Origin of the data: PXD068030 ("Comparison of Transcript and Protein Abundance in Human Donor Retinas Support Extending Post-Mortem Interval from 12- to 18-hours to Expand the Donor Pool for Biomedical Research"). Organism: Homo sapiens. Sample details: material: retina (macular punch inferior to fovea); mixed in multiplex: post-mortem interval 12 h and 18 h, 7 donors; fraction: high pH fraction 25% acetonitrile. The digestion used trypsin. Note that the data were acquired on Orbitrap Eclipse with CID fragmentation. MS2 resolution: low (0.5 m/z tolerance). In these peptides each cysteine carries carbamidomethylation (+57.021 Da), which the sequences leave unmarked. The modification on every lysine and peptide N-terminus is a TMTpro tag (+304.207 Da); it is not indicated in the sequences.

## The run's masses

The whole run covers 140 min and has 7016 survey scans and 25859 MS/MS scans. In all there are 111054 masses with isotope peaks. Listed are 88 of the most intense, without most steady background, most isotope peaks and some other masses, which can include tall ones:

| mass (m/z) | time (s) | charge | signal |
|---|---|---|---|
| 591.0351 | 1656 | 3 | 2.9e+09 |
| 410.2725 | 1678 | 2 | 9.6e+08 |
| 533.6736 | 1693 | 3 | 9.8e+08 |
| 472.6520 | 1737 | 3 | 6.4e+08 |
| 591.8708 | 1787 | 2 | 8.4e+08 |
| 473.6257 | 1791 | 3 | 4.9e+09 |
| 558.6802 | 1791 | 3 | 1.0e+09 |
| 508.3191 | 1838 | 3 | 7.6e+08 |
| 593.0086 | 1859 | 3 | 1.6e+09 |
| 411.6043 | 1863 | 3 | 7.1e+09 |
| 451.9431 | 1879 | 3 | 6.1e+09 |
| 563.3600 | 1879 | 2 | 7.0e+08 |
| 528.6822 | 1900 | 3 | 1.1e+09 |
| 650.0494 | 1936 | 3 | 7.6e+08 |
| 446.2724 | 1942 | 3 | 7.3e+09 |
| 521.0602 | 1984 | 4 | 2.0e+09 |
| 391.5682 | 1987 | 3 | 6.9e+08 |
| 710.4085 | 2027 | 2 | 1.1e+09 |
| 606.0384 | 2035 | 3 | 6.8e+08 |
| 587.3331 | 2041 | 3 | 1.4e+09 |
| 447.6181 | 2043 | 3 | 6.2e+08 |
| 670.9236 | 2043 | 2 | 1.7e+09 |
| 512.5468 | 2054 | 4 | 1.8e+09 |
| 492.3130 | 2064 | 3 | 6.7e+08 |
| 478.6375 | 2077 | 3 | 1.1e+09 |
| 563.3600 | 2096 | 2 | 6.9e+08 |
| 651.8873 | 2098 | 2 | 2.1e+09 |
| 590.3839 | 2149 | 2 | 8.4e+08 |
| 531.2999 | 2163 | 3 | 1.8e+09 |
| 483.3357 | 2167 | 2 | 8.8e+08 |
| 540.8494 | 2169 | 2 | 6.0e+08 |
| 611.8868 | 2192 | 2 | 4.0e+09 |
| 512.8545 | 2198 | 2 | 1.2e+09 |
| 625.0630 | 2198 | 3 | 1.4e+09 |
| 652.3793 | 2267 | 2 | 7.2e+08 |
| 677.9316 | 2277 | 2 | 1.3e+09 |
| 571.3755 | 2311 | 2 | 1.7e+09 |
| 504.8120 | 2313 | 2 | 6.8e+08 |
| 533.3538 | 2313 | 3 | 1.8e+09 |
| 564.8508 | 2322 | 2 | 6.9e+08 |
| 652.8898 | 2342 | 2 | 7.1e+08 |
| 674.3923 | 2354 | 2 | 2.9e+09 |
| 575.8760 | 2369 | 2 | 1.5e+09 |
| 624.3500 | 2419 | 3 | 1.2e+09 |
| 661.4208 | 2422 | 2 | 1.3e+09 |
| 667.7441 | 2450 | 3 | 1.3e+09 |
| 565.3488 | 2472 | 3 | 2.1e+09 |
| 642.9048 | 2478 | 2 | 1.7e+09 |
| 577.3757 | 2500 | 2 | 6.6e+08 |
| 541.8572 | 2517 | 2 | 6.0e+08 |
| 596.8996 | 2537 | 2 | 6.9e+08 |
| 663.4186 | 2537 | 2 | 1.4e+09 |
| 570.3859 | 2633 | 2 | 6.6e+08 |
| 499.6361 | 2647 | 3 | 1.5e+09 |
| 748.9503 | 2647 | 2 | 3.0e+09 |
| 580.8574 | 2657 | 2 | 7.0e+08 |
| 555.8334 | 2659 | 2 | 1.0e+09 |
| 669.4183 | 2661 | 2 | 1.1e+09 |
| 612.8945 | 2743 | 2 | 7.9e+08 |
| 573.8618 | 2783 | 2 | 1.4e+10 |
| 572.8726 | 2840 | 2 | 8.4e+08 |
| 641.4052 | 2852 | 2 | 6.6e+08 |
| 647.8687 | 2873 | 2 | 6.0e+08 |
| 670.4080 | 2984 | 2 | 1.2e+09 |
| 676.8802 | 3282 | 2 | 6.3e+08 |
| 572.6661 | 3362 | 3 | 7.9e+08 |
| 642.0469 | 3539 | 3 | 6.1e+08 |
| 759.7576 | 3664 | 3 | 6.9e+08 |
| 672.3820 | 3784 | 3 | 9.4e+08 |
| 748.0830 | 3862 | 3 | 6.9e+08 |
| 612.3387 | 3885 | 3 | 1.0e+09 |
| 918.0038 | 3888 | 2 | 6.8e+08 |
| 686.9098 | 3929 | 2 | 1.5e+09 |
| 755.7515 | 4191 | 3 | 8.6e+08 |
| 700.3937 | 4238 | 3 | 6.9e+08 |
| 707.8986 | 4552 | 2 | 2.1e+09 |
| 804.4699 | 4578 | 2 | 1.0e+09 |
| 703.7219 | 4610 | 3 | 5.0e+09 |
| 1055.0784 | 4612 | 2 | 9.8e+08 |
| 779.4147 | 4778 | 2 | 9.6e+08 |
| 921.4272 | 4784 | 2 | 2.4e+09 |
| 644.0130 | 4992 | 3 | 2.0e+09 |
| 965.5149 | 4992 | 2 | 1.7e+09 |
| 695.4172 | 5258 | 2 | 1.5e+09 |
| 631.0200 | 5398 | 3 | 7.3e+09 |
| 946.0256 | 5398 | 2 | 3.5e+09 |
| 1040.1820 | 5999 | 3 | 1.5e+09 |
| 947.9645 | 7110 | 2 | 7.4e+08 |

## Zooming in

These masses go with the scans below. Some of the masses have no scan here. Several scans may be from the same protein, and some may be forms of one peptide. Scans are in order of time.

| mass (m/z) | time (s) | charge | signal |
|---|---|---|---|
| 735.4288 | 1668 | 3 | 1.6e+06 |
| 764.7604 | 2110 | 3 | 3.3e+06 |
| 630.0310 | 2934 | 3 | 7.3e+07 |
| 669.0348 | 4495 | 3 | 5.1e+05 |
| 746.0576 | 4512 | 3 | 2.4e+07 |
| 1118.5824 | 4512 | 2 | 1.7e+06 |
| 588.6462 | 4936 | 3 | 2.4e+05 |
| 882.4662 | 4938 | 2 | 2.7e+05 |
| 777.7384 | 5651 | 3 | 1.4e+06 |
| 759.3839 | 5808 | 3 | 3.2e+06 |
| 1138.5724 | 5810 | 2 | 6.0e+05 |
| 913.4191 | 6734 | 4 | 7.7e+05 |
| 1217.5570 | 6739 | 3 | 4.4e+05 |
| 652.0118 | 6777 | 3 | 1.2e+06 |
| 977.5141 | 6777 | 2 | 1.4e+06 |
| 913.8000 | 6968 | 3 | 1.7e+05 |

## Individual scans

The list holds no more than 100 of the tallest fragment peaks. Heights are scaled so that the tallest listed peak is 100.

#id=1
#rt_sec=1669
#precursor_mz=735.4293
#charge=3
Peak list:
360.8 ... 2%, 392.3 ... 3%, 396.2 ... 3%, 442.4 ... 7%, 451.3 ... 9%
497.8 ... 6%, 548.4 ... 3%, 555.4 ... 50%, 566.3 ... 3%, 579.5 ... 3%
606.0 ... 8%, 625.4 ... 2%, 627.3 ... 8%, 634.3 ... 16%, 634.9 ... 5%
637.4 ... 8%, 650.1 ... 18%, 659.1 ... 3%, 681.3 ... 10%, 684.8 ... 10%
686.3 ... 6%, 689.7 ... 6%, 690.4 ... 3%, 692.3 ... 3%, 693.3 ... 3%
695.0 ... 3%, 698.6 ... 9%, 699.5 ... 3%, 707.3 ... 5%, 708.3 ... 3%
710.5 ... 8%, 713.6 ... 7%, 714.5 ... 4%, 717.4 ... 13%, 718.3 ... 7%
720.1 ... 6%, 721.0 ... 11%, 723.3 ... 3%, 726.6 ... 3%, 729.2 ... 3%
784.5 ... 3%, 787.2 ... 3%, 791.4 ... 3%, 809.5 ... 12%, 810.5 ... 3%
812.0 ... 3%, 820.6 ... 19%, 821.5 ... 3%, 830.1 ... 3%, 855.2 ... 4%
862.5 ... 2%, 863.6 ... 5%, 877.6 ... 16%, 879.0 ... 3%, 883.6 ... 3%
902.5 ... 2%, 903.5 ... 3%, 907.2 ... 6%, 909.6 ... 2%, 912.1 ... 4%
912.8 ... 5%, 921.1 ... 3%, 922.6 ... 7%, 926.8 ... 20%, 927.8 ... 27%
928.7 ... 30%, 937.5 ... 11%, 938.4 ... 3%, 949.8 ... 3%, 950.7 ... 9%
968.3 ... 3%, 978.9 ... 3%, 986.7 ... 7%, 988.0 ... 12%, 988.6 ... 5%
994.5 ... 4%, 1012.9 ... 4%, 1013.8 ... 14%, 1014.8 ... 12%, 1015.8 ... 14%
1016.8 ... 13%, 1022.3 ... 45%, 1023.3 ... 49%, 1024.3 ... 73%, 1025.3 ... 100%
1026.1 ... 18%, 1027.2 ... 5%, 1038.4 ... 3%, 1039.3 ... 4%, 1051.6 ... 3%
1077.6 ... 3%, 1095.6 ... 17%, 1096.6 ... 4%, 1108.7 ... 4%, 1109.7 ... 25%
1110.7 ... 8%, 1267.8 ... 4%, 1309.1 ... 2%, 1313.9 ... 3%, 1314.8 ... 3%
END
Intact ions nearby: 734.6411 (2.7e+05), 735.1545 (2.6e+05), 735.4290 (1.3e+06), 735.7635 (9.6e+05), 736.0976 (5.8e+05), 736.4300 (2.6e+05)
Sequences that fit:
#1 SSSATAQGTPEKK: 0.99
Protein: Protein FAM210A (FAM210A, Q96ND0)
Identified fragments:
ion	m/z
y4^2	555.4
y4	1109.7
b9	1095.6
b12^2	877.6
y6^2	634.3
b6	809.5
b7	937.5
y1	451.3
y7^2	698.6
b4	637.4
y4 M+1	1110.7
b8	994.5
y6	1267.8
b9 M+1	1096.6
b3	566.3
b7 M+1	938.4
b6 M+1	810.5
b1	392.3
y2	883.6

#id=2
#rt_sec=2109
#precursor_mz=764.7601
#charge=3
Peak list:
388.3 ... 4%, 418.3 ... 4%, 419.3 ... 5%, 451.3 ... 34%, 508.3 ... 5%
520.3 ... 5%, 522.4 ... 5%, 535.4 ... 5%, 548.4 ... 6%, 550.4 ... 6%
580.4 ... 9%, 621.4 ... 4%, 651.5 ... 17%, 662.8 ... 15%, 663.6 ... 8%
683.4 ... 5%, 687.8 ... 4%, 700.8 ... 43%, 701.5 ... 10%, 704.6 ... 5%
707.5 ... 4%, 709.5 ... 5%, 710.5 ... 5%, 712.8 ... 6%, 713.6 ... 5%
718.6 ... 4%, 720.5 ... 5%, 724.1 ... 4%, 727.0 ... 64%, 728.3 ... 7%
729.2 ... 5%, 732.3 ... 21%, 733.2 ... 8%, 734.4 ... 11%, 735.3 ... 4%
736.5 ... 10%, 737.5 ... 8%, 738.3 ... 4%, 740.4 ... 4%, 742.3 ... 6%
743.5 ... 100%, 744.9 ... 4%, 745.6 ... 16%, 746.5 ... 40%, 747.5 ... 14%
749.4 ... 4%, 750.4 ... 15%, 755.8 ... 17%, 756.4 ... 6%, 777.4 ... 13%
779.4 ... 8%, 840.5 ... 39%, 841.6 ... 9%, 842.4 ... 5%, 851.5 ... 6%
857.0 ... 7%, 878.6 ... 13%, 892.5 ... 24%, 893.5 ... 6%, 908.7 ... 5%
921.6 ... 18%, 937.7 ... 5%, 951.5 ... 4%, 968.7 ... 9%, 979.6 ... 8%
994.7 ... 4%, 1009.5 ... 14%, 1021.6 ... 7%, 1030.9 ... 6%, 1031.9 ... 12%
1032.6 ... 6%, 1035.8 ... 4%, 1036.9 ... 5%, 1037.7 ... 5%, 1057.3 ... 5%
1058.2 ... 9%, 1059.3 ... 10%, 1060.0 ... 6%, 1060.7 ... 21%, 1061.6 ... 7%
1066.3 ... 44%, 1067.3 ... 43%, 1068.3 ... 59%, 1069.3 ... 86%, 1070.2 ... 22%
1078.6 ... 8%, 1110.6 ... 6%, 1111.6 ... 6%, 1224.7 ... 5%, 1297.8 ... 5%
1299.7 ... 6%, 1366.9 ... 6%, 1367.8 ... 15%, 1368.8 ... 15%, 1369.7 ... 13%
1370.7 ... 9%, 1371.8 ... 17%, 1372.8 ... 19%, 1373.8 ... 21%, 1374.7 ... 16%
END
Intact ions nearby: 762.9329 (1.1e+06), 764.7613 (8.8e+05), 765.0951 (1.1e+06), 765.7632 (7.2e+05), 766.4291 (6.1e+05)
Sequences that fit:
#1 NTAADDKQPYEK: 0.99
Protein: High mobility group protein B1 (HMGB1, P09429)
Identified fragments:
ion	m/z
y3	743.5
b8^2	727.0
y6^2	700.8
y4	840.5
y1	451.3
b6	892.5
b11^2	921.6
b7^2	662.8
b5	777.4
y2	580.4
y5	968.7
y4 M+1	841.6
b10^2	857.0
b6 M+1	893.5
y9^2	851.5
y11^2	937.7
b1	419.3
b2	520.3
y5-17	951.5

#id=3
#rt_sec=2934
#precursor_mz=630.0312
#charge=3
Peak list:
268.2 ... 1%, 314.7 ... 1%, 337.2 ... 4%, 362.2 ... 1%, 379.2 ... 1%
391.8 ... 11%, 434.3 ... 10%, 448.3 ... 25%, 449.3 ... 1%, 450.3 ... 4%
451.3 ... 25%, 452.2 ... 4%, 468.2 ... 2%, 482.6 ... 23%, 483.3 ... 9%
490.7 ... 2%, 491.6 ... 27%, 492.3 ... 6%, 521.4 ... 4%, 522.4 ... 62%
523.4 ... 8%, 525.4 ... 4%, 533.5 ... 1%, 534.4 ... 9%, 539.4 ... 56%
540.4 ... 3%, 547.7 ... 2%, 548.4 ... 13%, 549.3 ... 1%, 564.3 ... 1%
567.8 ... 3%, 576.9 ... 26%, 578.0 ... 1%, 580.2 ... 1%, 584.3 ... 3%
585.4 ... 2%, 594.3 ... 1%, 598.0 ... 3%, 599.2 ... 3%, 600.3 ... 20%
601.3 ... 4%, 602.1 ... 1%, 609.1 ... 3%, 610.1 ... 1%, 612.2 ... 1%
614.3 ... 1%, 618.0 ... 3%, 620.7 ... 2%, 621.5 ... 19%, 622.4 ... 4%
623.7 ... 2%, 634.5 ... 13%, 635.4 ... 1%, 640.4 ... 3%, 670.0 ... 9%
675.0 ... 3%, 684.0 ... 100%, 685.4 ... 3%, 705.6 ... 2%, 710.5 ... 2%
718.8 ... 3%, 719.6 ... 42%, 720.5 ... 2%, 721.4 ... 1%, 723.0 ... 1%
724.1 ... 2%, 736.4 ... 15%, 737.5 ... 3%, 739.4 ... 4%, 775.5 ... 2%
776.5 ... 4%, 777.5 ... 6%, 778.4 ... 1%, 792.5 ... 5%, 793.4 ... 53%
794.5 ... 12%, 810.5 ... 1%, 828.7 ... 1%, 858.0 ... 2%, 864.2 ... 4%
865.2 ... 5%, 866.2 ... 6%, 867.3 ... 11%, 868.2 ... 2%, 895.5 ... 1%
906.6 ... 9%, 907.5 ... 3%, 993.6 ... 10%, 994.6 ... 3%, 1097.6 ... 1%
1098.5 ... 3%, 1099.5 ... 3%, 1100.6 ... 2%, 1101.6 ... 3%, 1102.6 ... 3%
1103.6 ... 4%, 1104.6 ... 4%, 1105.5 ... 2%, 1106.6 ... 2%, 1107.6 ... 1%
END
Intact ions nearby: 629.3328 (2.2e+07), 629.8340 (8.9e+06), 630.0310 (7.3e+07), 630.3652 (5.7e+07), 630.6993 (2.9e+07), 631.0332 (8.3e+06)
Sequences that fit:
#1 GEHPGLSIGDVAK: 0.99
Protein: High mobility group protein B1 (HMGB1, P09429) (or a close relative)
Identified fragments:
ion	m/z
b11^2	684.0
y2	522.4
b8-18^2	539.4
y5	793.4
b12^2	719.6
b7^2	491.6
b9^2	576.9
y1	451.3
b6^2	448.3
a3	600.3
y3	621.5
y4	736.4
b8^2	548.4
b10^2	634.5
y5 M+1	794.5
b5^2	391.8
y7	993.6
y1-17	434.3
y6	906.6
y2 M+1	523.4
y3 M+1	622.4
y1 M+1	452.2
y6 M+1	907.5
y4 M+1	737.5
y7 M+1	994.6
y8	1106.6
y8 M+1	1107.6

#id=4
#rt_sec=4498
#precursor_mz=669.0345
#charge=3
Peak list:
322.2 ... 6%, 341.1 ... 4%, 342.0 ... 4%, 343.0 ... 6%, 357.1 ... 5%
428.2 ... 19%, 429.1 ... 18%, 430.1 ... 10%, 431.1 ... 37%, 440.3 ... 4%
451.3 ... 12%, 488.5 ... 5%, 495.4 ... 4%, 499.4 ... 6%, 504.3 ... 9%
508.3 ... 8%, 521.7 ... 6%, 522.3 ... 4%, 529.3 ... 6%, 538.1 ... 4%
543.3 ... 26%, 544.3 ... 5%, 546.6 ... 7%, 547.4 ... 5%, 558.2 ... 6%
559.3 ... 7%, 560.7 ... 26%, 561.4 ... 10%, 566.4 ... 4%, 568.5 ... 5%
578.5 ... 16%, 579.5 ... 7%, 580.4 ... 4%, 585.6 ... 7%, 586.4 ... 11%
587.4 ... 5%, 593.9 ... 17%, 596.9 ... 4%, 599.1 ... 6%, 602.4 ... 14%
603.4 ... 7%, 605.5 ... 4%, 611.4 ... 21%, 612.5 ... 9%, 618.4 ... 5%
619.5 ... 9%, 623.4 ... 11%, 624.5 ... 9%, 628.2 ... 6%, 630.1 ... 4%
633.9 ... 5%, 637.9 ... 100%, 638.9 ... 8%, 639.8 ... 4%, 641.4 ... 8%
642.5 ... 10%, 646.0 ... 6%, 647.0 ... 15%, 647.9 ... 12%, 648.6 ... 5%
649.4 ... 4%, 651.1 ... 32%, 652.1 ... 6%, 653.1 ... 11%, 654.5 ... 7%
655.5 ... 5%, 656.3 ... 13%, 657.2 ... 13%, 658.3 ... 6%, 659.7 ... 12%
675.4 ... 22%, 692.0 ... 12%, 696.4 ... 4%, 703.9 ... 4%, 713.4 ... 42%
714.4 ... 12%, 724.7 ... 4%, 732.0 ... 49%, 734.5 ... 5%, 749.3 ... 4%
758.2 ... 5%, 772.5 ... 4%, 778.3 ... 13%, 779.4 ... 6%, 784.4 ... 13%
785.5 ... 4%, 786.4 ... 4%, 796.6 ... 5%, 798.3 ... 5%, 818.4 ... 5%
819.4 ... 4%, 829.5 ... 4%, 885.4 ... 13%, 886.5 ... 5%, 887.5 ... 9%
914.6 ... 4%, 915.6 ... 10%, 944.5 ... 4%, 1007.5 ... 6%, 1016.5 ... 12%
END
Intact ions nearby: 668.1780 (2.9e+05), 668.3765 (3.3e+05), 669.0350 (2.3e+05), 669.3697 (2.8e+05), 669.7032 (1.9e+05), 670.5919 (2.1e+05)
Sequences that fit:
#1 GDSTLTQITAGLDPVGR: 0.99
Protein: Guanine nucleotide-binding protein G(I)/G(S)/G(T) subunit beta-2 (GNB2, P62879)
Identified fragments:
ion	m/z
b10-18^2	637.9
b12^2	732.0
y7	713.4
y5	543.3
b11^2	675.4
b9^2	611.4
y4	428.2
b10^2	647.0
b9-18^2	602.4
y9	885.4
y6	656.3
y8	784.4
b5	778.3
y7 M+1	714.4
b15^2	887.5
b7	1007.5
b5 M+1	779.4
y9 M+1	886.5
y5 M+1	544.3
y8 M+1	785.5

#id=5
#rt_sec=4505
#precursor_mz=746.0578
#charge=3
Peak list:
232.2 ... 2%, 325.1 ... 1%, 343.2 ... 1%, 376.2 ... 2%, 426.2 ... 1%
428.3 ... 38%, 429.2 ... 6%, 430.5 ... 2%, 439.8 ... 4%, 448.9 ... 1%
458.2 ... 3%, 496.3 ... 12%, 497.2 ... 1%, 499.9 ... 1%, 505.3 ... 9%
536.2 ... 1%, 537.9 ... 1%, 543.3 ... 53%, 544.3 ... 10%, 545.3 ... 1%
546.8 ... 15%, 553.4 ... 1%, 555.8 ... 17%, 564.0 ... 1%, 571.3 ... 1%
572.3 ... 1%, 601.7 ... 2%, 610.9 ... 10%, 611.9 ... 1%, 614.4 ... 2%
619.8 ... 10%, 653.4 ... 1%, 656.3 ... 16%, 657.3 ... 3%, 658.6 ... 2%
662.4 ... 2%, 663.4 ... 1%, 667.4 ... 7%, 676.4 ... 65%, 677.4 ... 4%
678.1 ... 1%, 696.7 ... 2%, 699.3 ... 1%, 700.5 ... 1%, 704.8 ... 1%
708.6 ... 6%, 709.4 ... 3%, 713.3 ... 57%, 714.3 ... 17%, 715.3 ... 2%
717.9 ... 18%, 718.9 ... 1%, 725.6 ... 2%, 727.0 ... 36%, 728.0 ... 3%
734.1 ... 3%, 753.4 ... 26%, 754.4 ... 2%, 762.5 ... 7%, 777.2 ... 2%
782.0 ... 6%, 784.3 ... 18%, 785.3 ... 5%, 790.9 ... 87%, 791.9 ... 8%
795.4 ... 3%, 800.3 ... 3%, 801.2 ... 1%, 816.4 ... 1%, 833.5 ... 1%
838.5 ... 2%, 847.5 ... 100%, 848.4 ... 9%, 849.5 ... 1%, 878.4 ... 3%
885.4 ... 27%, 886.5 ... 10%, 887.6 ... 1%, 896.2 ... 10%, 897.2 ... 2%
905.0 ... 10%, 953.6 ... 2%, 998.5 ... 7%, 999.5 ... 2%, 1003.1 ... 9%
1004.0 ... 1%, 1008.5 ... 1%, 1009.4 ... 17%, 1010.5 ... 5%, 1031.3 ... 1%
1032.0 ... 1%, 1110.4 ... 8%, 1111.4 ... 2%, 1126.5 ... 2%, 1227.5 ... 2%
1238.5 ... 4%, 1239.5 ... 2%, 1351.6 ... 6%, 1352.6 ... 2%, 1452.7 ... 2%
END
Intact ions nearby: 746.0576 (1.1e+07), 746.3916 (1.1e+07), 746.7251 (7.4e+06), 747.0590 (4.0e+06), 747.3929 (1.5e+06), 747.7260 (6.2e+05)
Compared with scan 4, the neutral mass is about 231.07 Da heavier. Shared peaks include scan 4's y4, y5, y6, y7, y8 and y9. Shifted by that mass, divided by the ion's charge: scan 4's b5 to 1009.4 (b7 here), b7 to 1238.5 (b9 here), b9^2 to 727.0 (b11^2 here), b10^2 to 762.5 (b12^2 here), b11^2 to 790.9 (b13^2 here).
Sequences that fit:
#1 ACGDSTLTQITAGLDPVGR: 0.99
Protein: Guanine nucleotide-binding protein G(I)/G(S)/G(T) subunit beta-2 (GNB2, P62879)
Identified fragments:
ion	m/z
b14^2	847.5
b13^2	790.9
b10^2	676.4
y7	713.3
y5	543.3
y4	428.3
b11^2	727.0
y9	885.4
b12-18^2	753.4
y8	784.3
b11-18^2	717.9
b7	1009.4
y7 M+1	714.3
y6	656.3
y5 M+1	544.3
b9-18^2	610.9
b15-18^2 or b6	896.2
b9^2	619.8
b15^2	905.0
y9 M+1	886.5
b7^2	505.3
b17^2	1003.1
b8	1110.4
b12^2	762.5
b10-18^2	667.4
y10	998.5
b10	1351.6
y4 M+1	429.2
b13-18^2	782.0
y8 M+1	785.3
b7 M+1	1010.5
b9	1238.5
y6 M+1	657.3
b6-18	878.4
b5	795.4
b16^2	953.6
b10 M+1	1352.6
y12^2	614.4
y2	232.2
b14-18^2	838.5
b8 M+1	1111.4
b1	376.2
b11	1452.7
y10 M+1	999.5
b9 M+1	1239.5

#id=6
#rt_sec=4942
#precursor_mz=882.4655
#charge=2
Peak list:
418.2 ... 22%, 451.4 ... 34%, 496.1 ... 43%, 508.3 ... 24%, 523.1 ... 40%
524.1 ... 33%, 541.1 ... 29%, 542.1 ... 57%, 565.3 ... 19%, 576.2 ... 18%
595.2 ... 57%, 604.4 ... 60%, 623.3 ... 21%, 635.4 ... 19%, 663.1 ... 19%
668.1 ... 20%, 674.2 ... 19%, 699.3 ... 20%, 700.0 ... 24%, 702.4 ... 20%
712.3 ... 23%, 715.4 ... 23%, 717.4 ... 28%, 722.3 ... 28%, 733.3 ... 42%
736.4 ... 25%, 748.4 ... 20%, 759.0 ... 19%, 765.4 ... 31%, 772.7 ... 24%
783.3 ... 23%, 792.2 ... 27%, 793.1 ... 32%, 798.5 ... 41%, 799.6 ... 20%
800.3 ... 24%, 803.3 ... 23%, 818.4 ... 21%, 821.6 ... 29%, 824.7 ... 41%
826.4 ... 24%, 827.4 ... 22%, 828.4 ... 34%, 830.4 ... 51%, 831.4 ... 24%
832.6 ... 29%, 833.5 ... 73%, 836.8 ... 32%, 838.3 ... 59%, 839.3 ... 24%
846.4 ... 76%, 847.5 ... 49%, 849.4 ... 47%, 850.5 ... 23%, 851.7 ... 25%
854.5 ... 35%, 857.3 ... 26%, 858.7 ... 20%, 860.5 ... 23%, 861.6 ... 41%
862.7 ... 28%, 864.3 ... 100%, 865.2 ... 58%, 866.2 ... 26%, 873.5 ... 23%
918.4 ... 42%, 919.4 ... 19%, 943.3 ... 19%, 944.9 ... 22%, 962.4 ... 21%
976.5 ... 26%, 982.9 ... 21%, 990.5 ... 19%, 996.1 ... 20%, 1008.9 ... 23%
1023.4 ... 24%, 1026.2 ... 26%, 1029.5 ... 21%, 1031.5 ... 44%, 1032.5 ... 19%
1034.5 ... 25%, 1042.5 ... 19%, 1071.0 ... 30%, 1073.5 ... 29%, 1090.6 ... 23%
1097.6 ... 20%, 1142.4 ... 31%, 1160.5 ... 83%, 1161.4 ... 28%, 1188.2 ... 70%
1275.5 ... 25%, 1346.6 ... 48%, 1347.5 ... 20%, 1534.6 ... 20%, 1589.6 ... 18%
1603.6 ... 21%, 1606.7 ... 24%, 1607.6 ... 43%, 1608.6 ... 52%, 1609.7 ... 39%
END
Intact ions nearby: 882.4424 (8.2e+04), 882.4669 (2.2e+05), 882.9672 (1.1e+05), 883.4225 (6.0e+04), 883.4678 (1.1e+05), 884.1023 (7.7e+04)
Sequences that fit:
#1 LADELGGLWENSR: 0.99
Protein: Speckle-type POZ protein (SPOP, O43791)
Identified fragments:
ion	m/z
y10	1160.5
b5	846.4
b3	604.4
b5 M+1	847.5
y12	1346.6
y9	1031.5
y8	918.4
b4	733.3
b5-18	828.4
b8	1073.5
y10 M+1	1161.4
y11	1275.5
prec-18^2	873.5
b4-18	715.4
b1	418.2
a5	818.4
y12 M+1	1347.5
y9 M+1	1032.5
y5-17 or y12^2	674.2
y8 M+1	919.4
b12	1589.6
a3	576.2

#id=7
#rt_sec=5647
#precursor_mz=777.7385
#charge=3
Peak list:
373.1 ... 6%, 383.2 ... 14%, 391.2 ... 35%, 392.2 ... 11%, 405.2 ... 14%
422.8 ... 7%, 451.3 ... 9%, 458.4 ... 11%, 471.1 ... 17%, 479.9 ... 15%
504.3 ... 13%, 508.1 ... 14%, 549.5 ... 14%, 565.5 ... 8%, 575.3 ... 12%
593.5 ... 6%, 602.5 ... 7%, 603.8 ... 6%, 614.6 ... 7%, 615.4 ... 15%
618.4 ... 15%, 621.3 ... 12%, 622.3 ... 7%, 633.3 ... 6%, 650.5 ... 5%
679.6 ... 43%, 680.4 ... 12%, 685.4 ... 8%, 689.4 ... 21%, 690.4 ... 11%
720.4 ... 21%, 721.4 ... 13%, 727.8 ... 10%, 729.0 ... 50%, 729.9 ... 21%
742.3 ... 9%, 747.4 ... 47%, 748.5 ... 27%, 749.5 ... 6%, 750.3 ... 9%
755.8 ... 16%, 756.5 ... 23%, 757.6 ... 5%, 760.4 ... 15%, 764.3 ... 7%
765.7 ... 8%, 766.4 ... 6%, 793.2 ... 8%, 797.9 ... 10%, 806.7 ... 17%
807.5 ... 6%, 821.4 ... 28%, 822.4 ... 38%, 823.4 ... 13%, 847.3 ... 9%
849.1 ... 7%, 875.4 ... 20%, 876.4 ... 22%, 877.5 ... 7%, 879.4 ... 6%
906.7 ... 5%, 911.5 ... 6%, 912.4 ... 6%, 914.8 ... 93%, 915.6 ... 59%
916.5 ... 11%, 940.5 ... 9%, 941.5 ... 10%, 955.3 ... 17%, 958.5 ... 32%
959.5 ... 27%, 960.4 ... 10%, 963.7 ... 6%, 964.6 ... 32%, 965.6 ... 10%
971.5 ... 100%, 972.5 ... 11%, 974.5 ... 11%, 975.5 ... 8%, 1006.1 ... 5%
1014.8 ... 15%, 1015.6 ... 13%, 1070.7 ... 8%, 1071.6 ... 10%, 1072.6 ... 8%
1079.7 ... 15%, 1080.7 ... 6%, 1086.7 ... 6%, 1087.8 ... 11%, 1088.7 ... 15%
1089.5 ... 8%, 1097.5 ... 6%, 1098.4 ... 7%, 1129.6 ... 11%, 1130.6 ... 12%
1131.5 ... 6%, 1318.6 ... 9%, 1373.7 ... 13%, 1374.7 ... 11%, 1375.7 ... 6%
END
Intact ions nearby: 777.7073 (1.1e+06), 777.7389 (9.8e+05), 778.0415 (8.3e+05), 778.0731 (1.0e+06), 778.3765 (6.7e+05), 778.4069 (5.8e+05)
Sequences that fit:
#1 ALEEPAVDMLHTVTDMVR: 0.99
Protein: Interferon-induced GTP-binding protein Mx1 (MX1, P20591)
Identified fragments:
ion	m/z
b4	747.4
y8	958.5
y7	821.4
b4 M+1	748.5
y6	720.4
b12^2	806.7
y8^2	479.9
b3	618.4
y3	405.2
b10	1373.7
y5	621.3
b10 M+1	1374.7
b8	1129.6
y8-17	941.5
y9	1071.6
y8-18	940.5
y14^2	793.2
y9 M+1	1072.6
b14^2	906.7

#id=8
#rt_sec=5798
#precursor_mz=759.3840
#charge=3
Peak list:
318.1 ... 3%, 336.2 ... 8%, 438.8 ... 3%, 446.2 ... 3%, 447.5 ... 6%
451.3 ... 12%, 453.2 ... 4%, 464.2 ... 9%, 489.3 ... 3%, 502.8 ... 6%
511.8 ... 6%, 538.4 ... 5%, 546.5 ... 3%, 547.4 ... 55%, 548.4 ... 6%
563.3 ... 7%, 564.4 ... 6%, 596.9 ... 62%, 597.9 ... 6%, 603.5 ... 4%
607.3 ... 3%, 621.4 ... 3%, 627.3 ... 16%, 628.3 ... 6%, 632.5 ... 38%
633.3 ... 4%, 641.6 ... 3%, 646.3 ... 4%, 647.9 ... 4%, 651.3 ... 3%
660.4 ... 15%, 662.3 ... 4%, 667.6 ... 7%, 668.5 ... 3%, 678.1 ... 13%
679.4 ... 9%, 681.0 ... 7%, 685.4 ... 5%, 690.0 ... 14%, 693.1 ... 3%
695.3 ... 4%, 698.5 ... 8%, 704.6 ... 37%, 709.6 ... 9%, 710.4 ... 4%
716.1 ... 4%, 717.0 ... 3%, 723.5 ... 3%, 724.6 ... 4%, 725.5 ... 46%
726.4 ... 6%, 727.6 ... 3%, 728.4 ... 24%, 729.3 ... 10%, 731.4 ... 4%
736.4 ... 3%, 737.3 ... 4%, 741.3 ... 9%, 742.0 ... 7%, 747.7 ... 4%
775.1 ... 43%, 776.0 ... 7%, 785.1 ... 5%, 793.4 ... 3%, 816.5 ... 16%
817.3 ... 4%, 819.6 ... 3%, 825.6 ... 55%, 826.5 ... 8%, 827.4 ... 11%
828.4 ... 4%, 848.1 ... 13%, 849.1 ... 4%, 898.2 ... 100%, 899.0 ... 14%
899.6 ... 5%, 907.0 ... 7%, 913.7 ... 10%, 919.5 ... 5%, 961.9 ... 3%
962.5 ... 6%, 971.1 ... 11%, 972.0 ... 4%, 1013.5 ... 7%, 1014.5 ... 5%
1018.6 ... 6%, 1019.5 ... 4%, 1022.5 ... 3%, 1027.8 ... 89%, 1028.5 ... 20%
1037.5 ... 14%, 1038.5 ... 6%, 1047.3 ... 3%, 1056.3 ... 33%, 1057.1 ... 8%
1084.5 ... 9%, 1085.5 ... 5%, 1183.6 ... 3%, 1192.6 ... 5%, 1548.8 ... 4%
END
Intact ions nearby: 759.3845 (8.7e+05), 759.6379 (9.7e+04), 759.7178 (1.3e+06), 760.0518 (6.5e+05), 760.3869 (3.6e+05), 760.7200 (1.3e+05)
Sequences that fit:
#1 SGSAADTQAVADAVTYQLGF: 0.99
Protein: Proteasome subunit beta type-6 (PSMB6, P28072)
Identified fragments:
ion	m/z
b16-18^2 or y8	898.2
b18^2	1027.8
b10^2	596.9
b15^2	825.6
b9^2	547.4
b13^2	725.5
b14^2	775.1
b11^2	632.5
b19^2	1056.3
y6	728.4
b15-18^2	816.5
y5	627.3
b5-18	660.4
b12^2	690.0
b17^2	971.1
y7	827.4
y6 M+1	729.3
y10	1084.5
y4	464.2
y3	336.2
y9	1013.5
b16^2	907.0
y5 M+1	628.3
y10 M+1	1085.5
b10	1192.6
y9 M+1	1014.5
b14	1548.8
y7 M+1	828.4
b8	1022.5
b6	793.4
y11	1183.6
y4-18	446.2
b4	607.3

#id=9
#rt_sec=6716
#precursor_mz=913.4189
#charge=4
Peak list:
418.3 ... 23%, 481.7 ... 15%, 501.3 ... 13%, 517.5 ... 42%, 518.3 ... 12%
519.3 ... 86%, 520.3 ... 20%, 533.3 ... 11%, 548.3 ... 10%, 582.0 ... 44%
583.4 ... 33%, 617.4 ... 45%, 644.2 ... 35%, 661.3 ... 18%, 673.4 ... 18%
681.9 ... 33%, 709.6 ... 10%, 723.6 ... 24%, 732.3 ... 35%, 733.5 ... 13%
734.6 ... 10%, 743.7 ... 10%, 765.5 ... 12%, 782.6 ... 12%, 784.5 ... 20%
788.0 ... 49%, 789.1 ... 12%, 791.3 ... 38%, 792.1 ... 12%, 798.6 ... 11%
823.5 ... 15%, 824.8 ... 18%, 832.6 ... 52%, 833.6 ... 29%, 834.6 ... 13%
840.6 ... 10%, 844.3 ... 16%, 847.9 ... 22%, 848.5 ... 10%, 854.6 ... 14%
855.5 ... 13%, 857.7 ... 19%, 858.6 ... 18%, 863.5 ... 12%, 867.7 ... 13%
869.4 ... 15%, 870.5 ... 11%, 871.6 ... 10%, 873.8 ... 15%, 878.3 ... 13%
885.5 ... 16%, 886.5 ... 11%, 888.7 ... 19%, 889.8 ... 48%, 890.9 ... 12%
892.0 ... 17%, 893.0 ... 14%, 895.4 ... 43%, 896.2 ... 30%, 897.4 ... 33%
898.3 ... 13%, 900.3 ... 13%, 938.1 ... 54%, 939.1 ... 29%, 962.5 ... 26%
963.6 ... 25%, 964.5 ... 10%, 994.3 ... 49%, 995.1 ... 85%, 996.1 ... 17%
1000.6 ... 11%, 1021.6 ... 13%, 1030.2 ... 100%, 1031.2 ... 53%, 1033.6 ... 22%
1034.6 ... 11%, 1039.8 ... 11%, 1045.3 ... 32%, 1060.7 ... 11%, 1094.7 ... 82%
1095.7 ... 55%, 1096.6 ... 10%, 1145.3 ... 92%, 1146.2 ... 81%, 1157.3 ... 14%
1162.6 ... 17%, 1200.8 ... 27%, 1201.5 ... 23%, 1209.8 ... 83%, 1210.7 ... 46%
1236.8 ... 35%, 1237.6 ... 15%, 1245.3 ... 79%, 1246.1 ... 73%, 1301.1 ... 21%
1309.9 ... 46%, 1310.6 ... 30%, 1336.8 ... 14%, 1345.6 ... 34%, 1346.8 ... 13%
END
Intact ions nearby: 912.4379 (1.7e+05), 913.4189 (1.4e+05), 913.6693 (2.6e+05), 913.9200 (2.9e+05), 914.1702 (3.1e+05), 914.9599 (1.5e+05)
Sequences that fit:
#1 LTPGCEAEAETEAICFFVQQFTDM[+15.9949]EHNR: 0.99
Protein: Fatty acid synthase (FASN, P49327)
Identified fragments:
ion	m/z
y16^2	1030.2
y18^2	1145.3
b2	519.3
y19^2	1209.8
y17^2	1094.7
y20^2	1245.3
y14^2	938.1
y15^2	994.3
y21^2	1309.9
y22^3	897.4
b6	962.5
b1	418.3
b7	1033.6
y12^2	784.5
b2 M+1	520.3
b4	673.4
b8	1162.6
y7-18	900.3
b2-18	501.3
b7 M+1	1034.6

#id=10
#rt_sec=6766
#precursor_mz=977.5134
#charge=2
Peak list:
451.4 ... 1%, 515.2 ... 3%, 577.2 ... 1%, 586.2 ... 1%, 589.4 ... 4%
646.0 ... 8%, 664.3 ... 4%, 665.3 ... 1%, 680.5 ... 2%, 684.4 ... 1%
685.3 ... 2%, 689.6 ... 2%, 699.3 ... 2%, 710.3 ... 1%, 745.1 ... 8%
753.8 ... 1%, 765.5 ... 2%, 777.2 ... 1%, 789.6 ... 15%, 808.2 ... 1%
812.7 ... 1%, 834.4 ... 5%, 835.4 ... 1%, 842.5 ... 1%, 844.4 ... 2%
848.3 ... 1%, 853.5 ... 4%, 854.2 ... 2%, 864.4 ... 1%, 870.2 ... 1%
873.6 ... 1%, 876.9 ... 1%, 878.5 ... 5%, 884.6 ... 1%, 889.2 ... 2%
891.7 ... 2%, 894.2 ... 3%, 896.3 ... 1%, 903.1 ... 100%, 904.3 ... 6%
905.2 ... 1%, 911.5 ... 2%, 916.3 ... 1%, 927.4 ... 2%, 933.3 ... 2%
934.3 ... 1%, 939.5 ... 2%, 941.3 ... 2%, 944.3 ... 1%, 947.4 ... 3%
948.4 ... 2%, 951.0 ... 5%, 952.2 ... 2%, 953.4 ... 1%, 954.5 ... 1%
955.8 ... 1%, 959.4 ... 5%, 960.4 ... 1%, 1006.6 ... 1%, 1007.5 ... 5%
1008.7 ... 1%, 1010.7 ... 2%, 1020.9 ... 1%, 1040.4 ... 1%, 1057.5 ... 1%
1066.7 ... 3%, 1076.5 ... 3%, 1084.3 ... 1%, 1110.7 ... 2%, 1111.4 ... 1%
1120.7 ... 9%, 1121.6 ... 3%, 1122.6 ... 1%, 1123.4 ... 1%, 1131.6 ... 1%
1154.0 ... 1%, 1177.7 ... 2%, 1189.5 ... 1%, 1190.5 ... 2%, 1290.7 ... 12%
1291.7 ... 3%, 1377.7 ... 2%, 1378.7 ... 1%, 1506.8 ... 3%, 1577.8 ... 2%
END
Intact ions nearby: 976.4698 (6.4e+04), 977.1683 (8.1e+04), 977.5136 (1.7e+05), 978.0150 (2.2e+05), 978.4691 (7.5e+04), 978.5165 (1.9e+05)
Sequences that fit:
#1 SLEMLELGLSEAQVM: 0.99
Protein: Kinesin light chain 1 (KLC1, Q07866)
Identified fragments:
ion	m/z
b9	1290.7
b7	1120.7
b6	1007.5
y8	834.4
b5	878.5
y6	664.3
b9 M+1	1291.7
y9	947.4
b11	1506.8
b7 M+1	1121.6
y10	1076.5
b10	1377.7
b12	1577.8
y9 M+1	948.4
y8 M+1	835.4
b6 M+1	1008.7
y6 M+1	665.3
b10 M+1	1378.7

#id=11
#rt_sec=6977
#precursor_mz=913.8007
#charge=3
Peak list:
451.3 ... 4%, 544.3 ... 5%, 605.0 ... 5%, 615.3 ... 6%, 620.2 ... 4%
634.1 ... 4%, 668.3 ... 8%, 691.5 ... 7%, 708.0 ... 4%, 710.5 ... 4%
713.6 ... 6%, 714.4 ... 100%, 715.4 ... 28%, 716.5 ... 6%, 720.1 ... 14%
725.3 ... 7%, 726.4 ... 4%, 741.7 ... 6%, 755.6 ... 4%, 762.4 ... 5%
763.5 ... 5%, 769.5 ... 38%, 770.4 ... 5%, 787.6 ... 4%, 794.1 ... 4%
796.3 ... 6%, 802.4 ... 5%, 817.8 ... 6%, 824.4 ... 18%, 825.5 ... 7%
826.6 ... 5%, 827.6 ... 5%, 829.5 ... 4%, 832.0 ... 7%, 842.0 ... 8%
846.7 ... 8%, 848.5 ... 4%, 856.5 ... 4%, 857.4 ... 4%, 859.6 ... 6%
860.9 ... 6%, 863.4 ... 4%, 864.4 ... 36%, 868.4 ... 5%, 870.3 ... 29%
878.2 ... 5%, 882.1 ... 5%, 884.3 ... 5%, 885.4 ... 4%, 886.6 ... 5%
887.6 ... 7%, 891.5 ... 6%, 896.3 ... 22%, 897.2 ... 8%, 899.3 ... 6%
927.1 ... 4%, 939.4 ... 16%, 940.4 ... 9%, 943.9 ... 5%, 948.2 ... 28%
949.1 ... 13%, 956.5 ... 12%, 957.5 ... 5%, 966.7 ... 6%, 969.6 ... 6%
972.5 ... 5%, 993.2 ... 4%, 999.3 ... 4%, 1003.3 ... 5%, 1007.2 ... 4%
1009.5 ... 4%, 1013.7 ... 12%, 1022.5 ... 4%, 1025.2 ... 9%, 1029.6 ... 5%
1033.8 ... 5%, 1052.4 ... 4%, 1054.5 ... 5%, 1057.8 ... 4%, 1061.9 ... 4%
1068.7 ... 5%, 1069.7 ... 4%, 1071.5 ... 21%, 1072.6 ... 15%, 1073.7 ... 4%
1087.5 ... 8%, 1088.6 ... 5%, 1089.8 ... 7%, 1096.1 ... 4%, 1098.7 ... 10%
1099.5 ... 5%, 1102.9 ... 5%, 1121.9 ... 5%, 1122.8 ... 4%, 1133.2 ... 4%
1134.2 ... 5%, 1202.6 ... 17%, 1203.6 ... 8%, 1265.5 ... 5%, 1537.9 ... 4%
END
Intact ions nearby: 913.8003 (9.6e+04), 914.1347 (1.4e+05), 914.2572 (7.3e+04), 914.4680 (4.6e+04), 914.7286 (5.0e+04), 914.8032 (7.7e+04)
Sequences that fit:
#1 FYVPPTQEDGVDPVEAFAQNVL: 0.90
Protein: FACT complex subunit SSRP1 (SSRP1, Q08945)
Identified fragments:
ion	m/z
b3	714.4
b11^2	769.5
b3 M+1	715.4
y11	1202.6
b10^2	720.1
b17^2	1098.7
b16^2	1025.2
y11 M+1	1203.6
y10	1087.5
y6	691.5
b2	615.3
y8	891.5
y10 M+1	1088.6
y5	544.3
y7	762.4
b6	1009.5
b11	1537.9

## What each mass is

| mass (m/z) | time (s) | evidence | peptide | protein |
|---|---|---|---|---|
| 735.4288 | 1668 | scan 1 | SSSATAQGTPEKK | FAM210A |
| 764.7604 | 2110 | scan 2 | NTAADDKQPYEK | HMGB1 |
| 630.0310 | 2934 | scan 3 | GEHPGLSIGDVAK | HMGB1 (or a close relative) |
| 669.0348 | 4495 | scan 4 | GDSTLTQITAGLDPVGR | GNB2 |
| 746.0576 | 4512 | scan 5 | ACGDSTLTQITAGLDPVGR | GNB2 |
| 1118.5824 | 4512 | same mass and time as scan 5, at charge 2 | ACGDSTLTQITAGLDPVGR | GNB2 |
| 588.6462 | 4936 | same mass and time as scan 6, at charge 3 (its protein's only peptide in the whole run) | LADELGGLWENSR | SPOP (rests on one peptide) |
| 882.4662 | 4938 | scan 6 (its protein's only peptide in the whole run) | LADELGGLWENSR | SPOP (rests on one peptide) |
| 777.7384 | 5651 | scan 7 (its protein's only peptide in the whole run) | ALEEPAVDMLHTVTDMVR | MX1 (rests on one peptide) |
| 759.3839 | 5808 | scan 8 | SGSAADTQAVADAVTYQLGF | PSMB6 |
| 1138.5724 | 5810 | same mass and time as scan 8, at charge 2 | SGSAADTQAVADAVTYQLGF | PSMB6 |
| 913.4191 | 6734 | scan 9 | LTPGCEAEAETEAICFFVQQFTDM[+15.9949]EHNR | FASN |
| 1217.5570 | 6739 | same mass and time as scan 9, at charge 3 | LTPGCEAEAETEAICFFVQQFTDM[+15.9949]EHNR | FASN |
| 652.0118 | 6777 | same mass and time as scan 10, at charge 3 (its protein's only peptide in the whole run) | SLEMLELGLSEAQVM | KLC1 (rests on one peptide) |
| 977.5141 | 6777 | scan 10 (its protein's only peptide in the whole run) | SLEMLELGLSEAQVM | KLC1 (rests on one peptide) |
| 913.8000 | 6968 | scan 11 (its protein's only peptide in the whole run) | FYVPPTQEDGVDPVEAFAQNVL | SSRP1 (rests on one peptide) |

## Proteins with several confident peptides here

- Scans 2 and 3: 2 peptides of High mobility group protein B1 (HMGB1, P09429). These scans cover residues 115-127 and 135-146 of its 215 residues. 1 of the peptides could also come from a close relative.
- Scans 4 and 5: 2 peptides of Guanine nucleotide-binding protein G(I)/G(S)/G(T) subunit beta-2 (GNB2, P62879). These scans cover residues 24-42 of its 340 residues.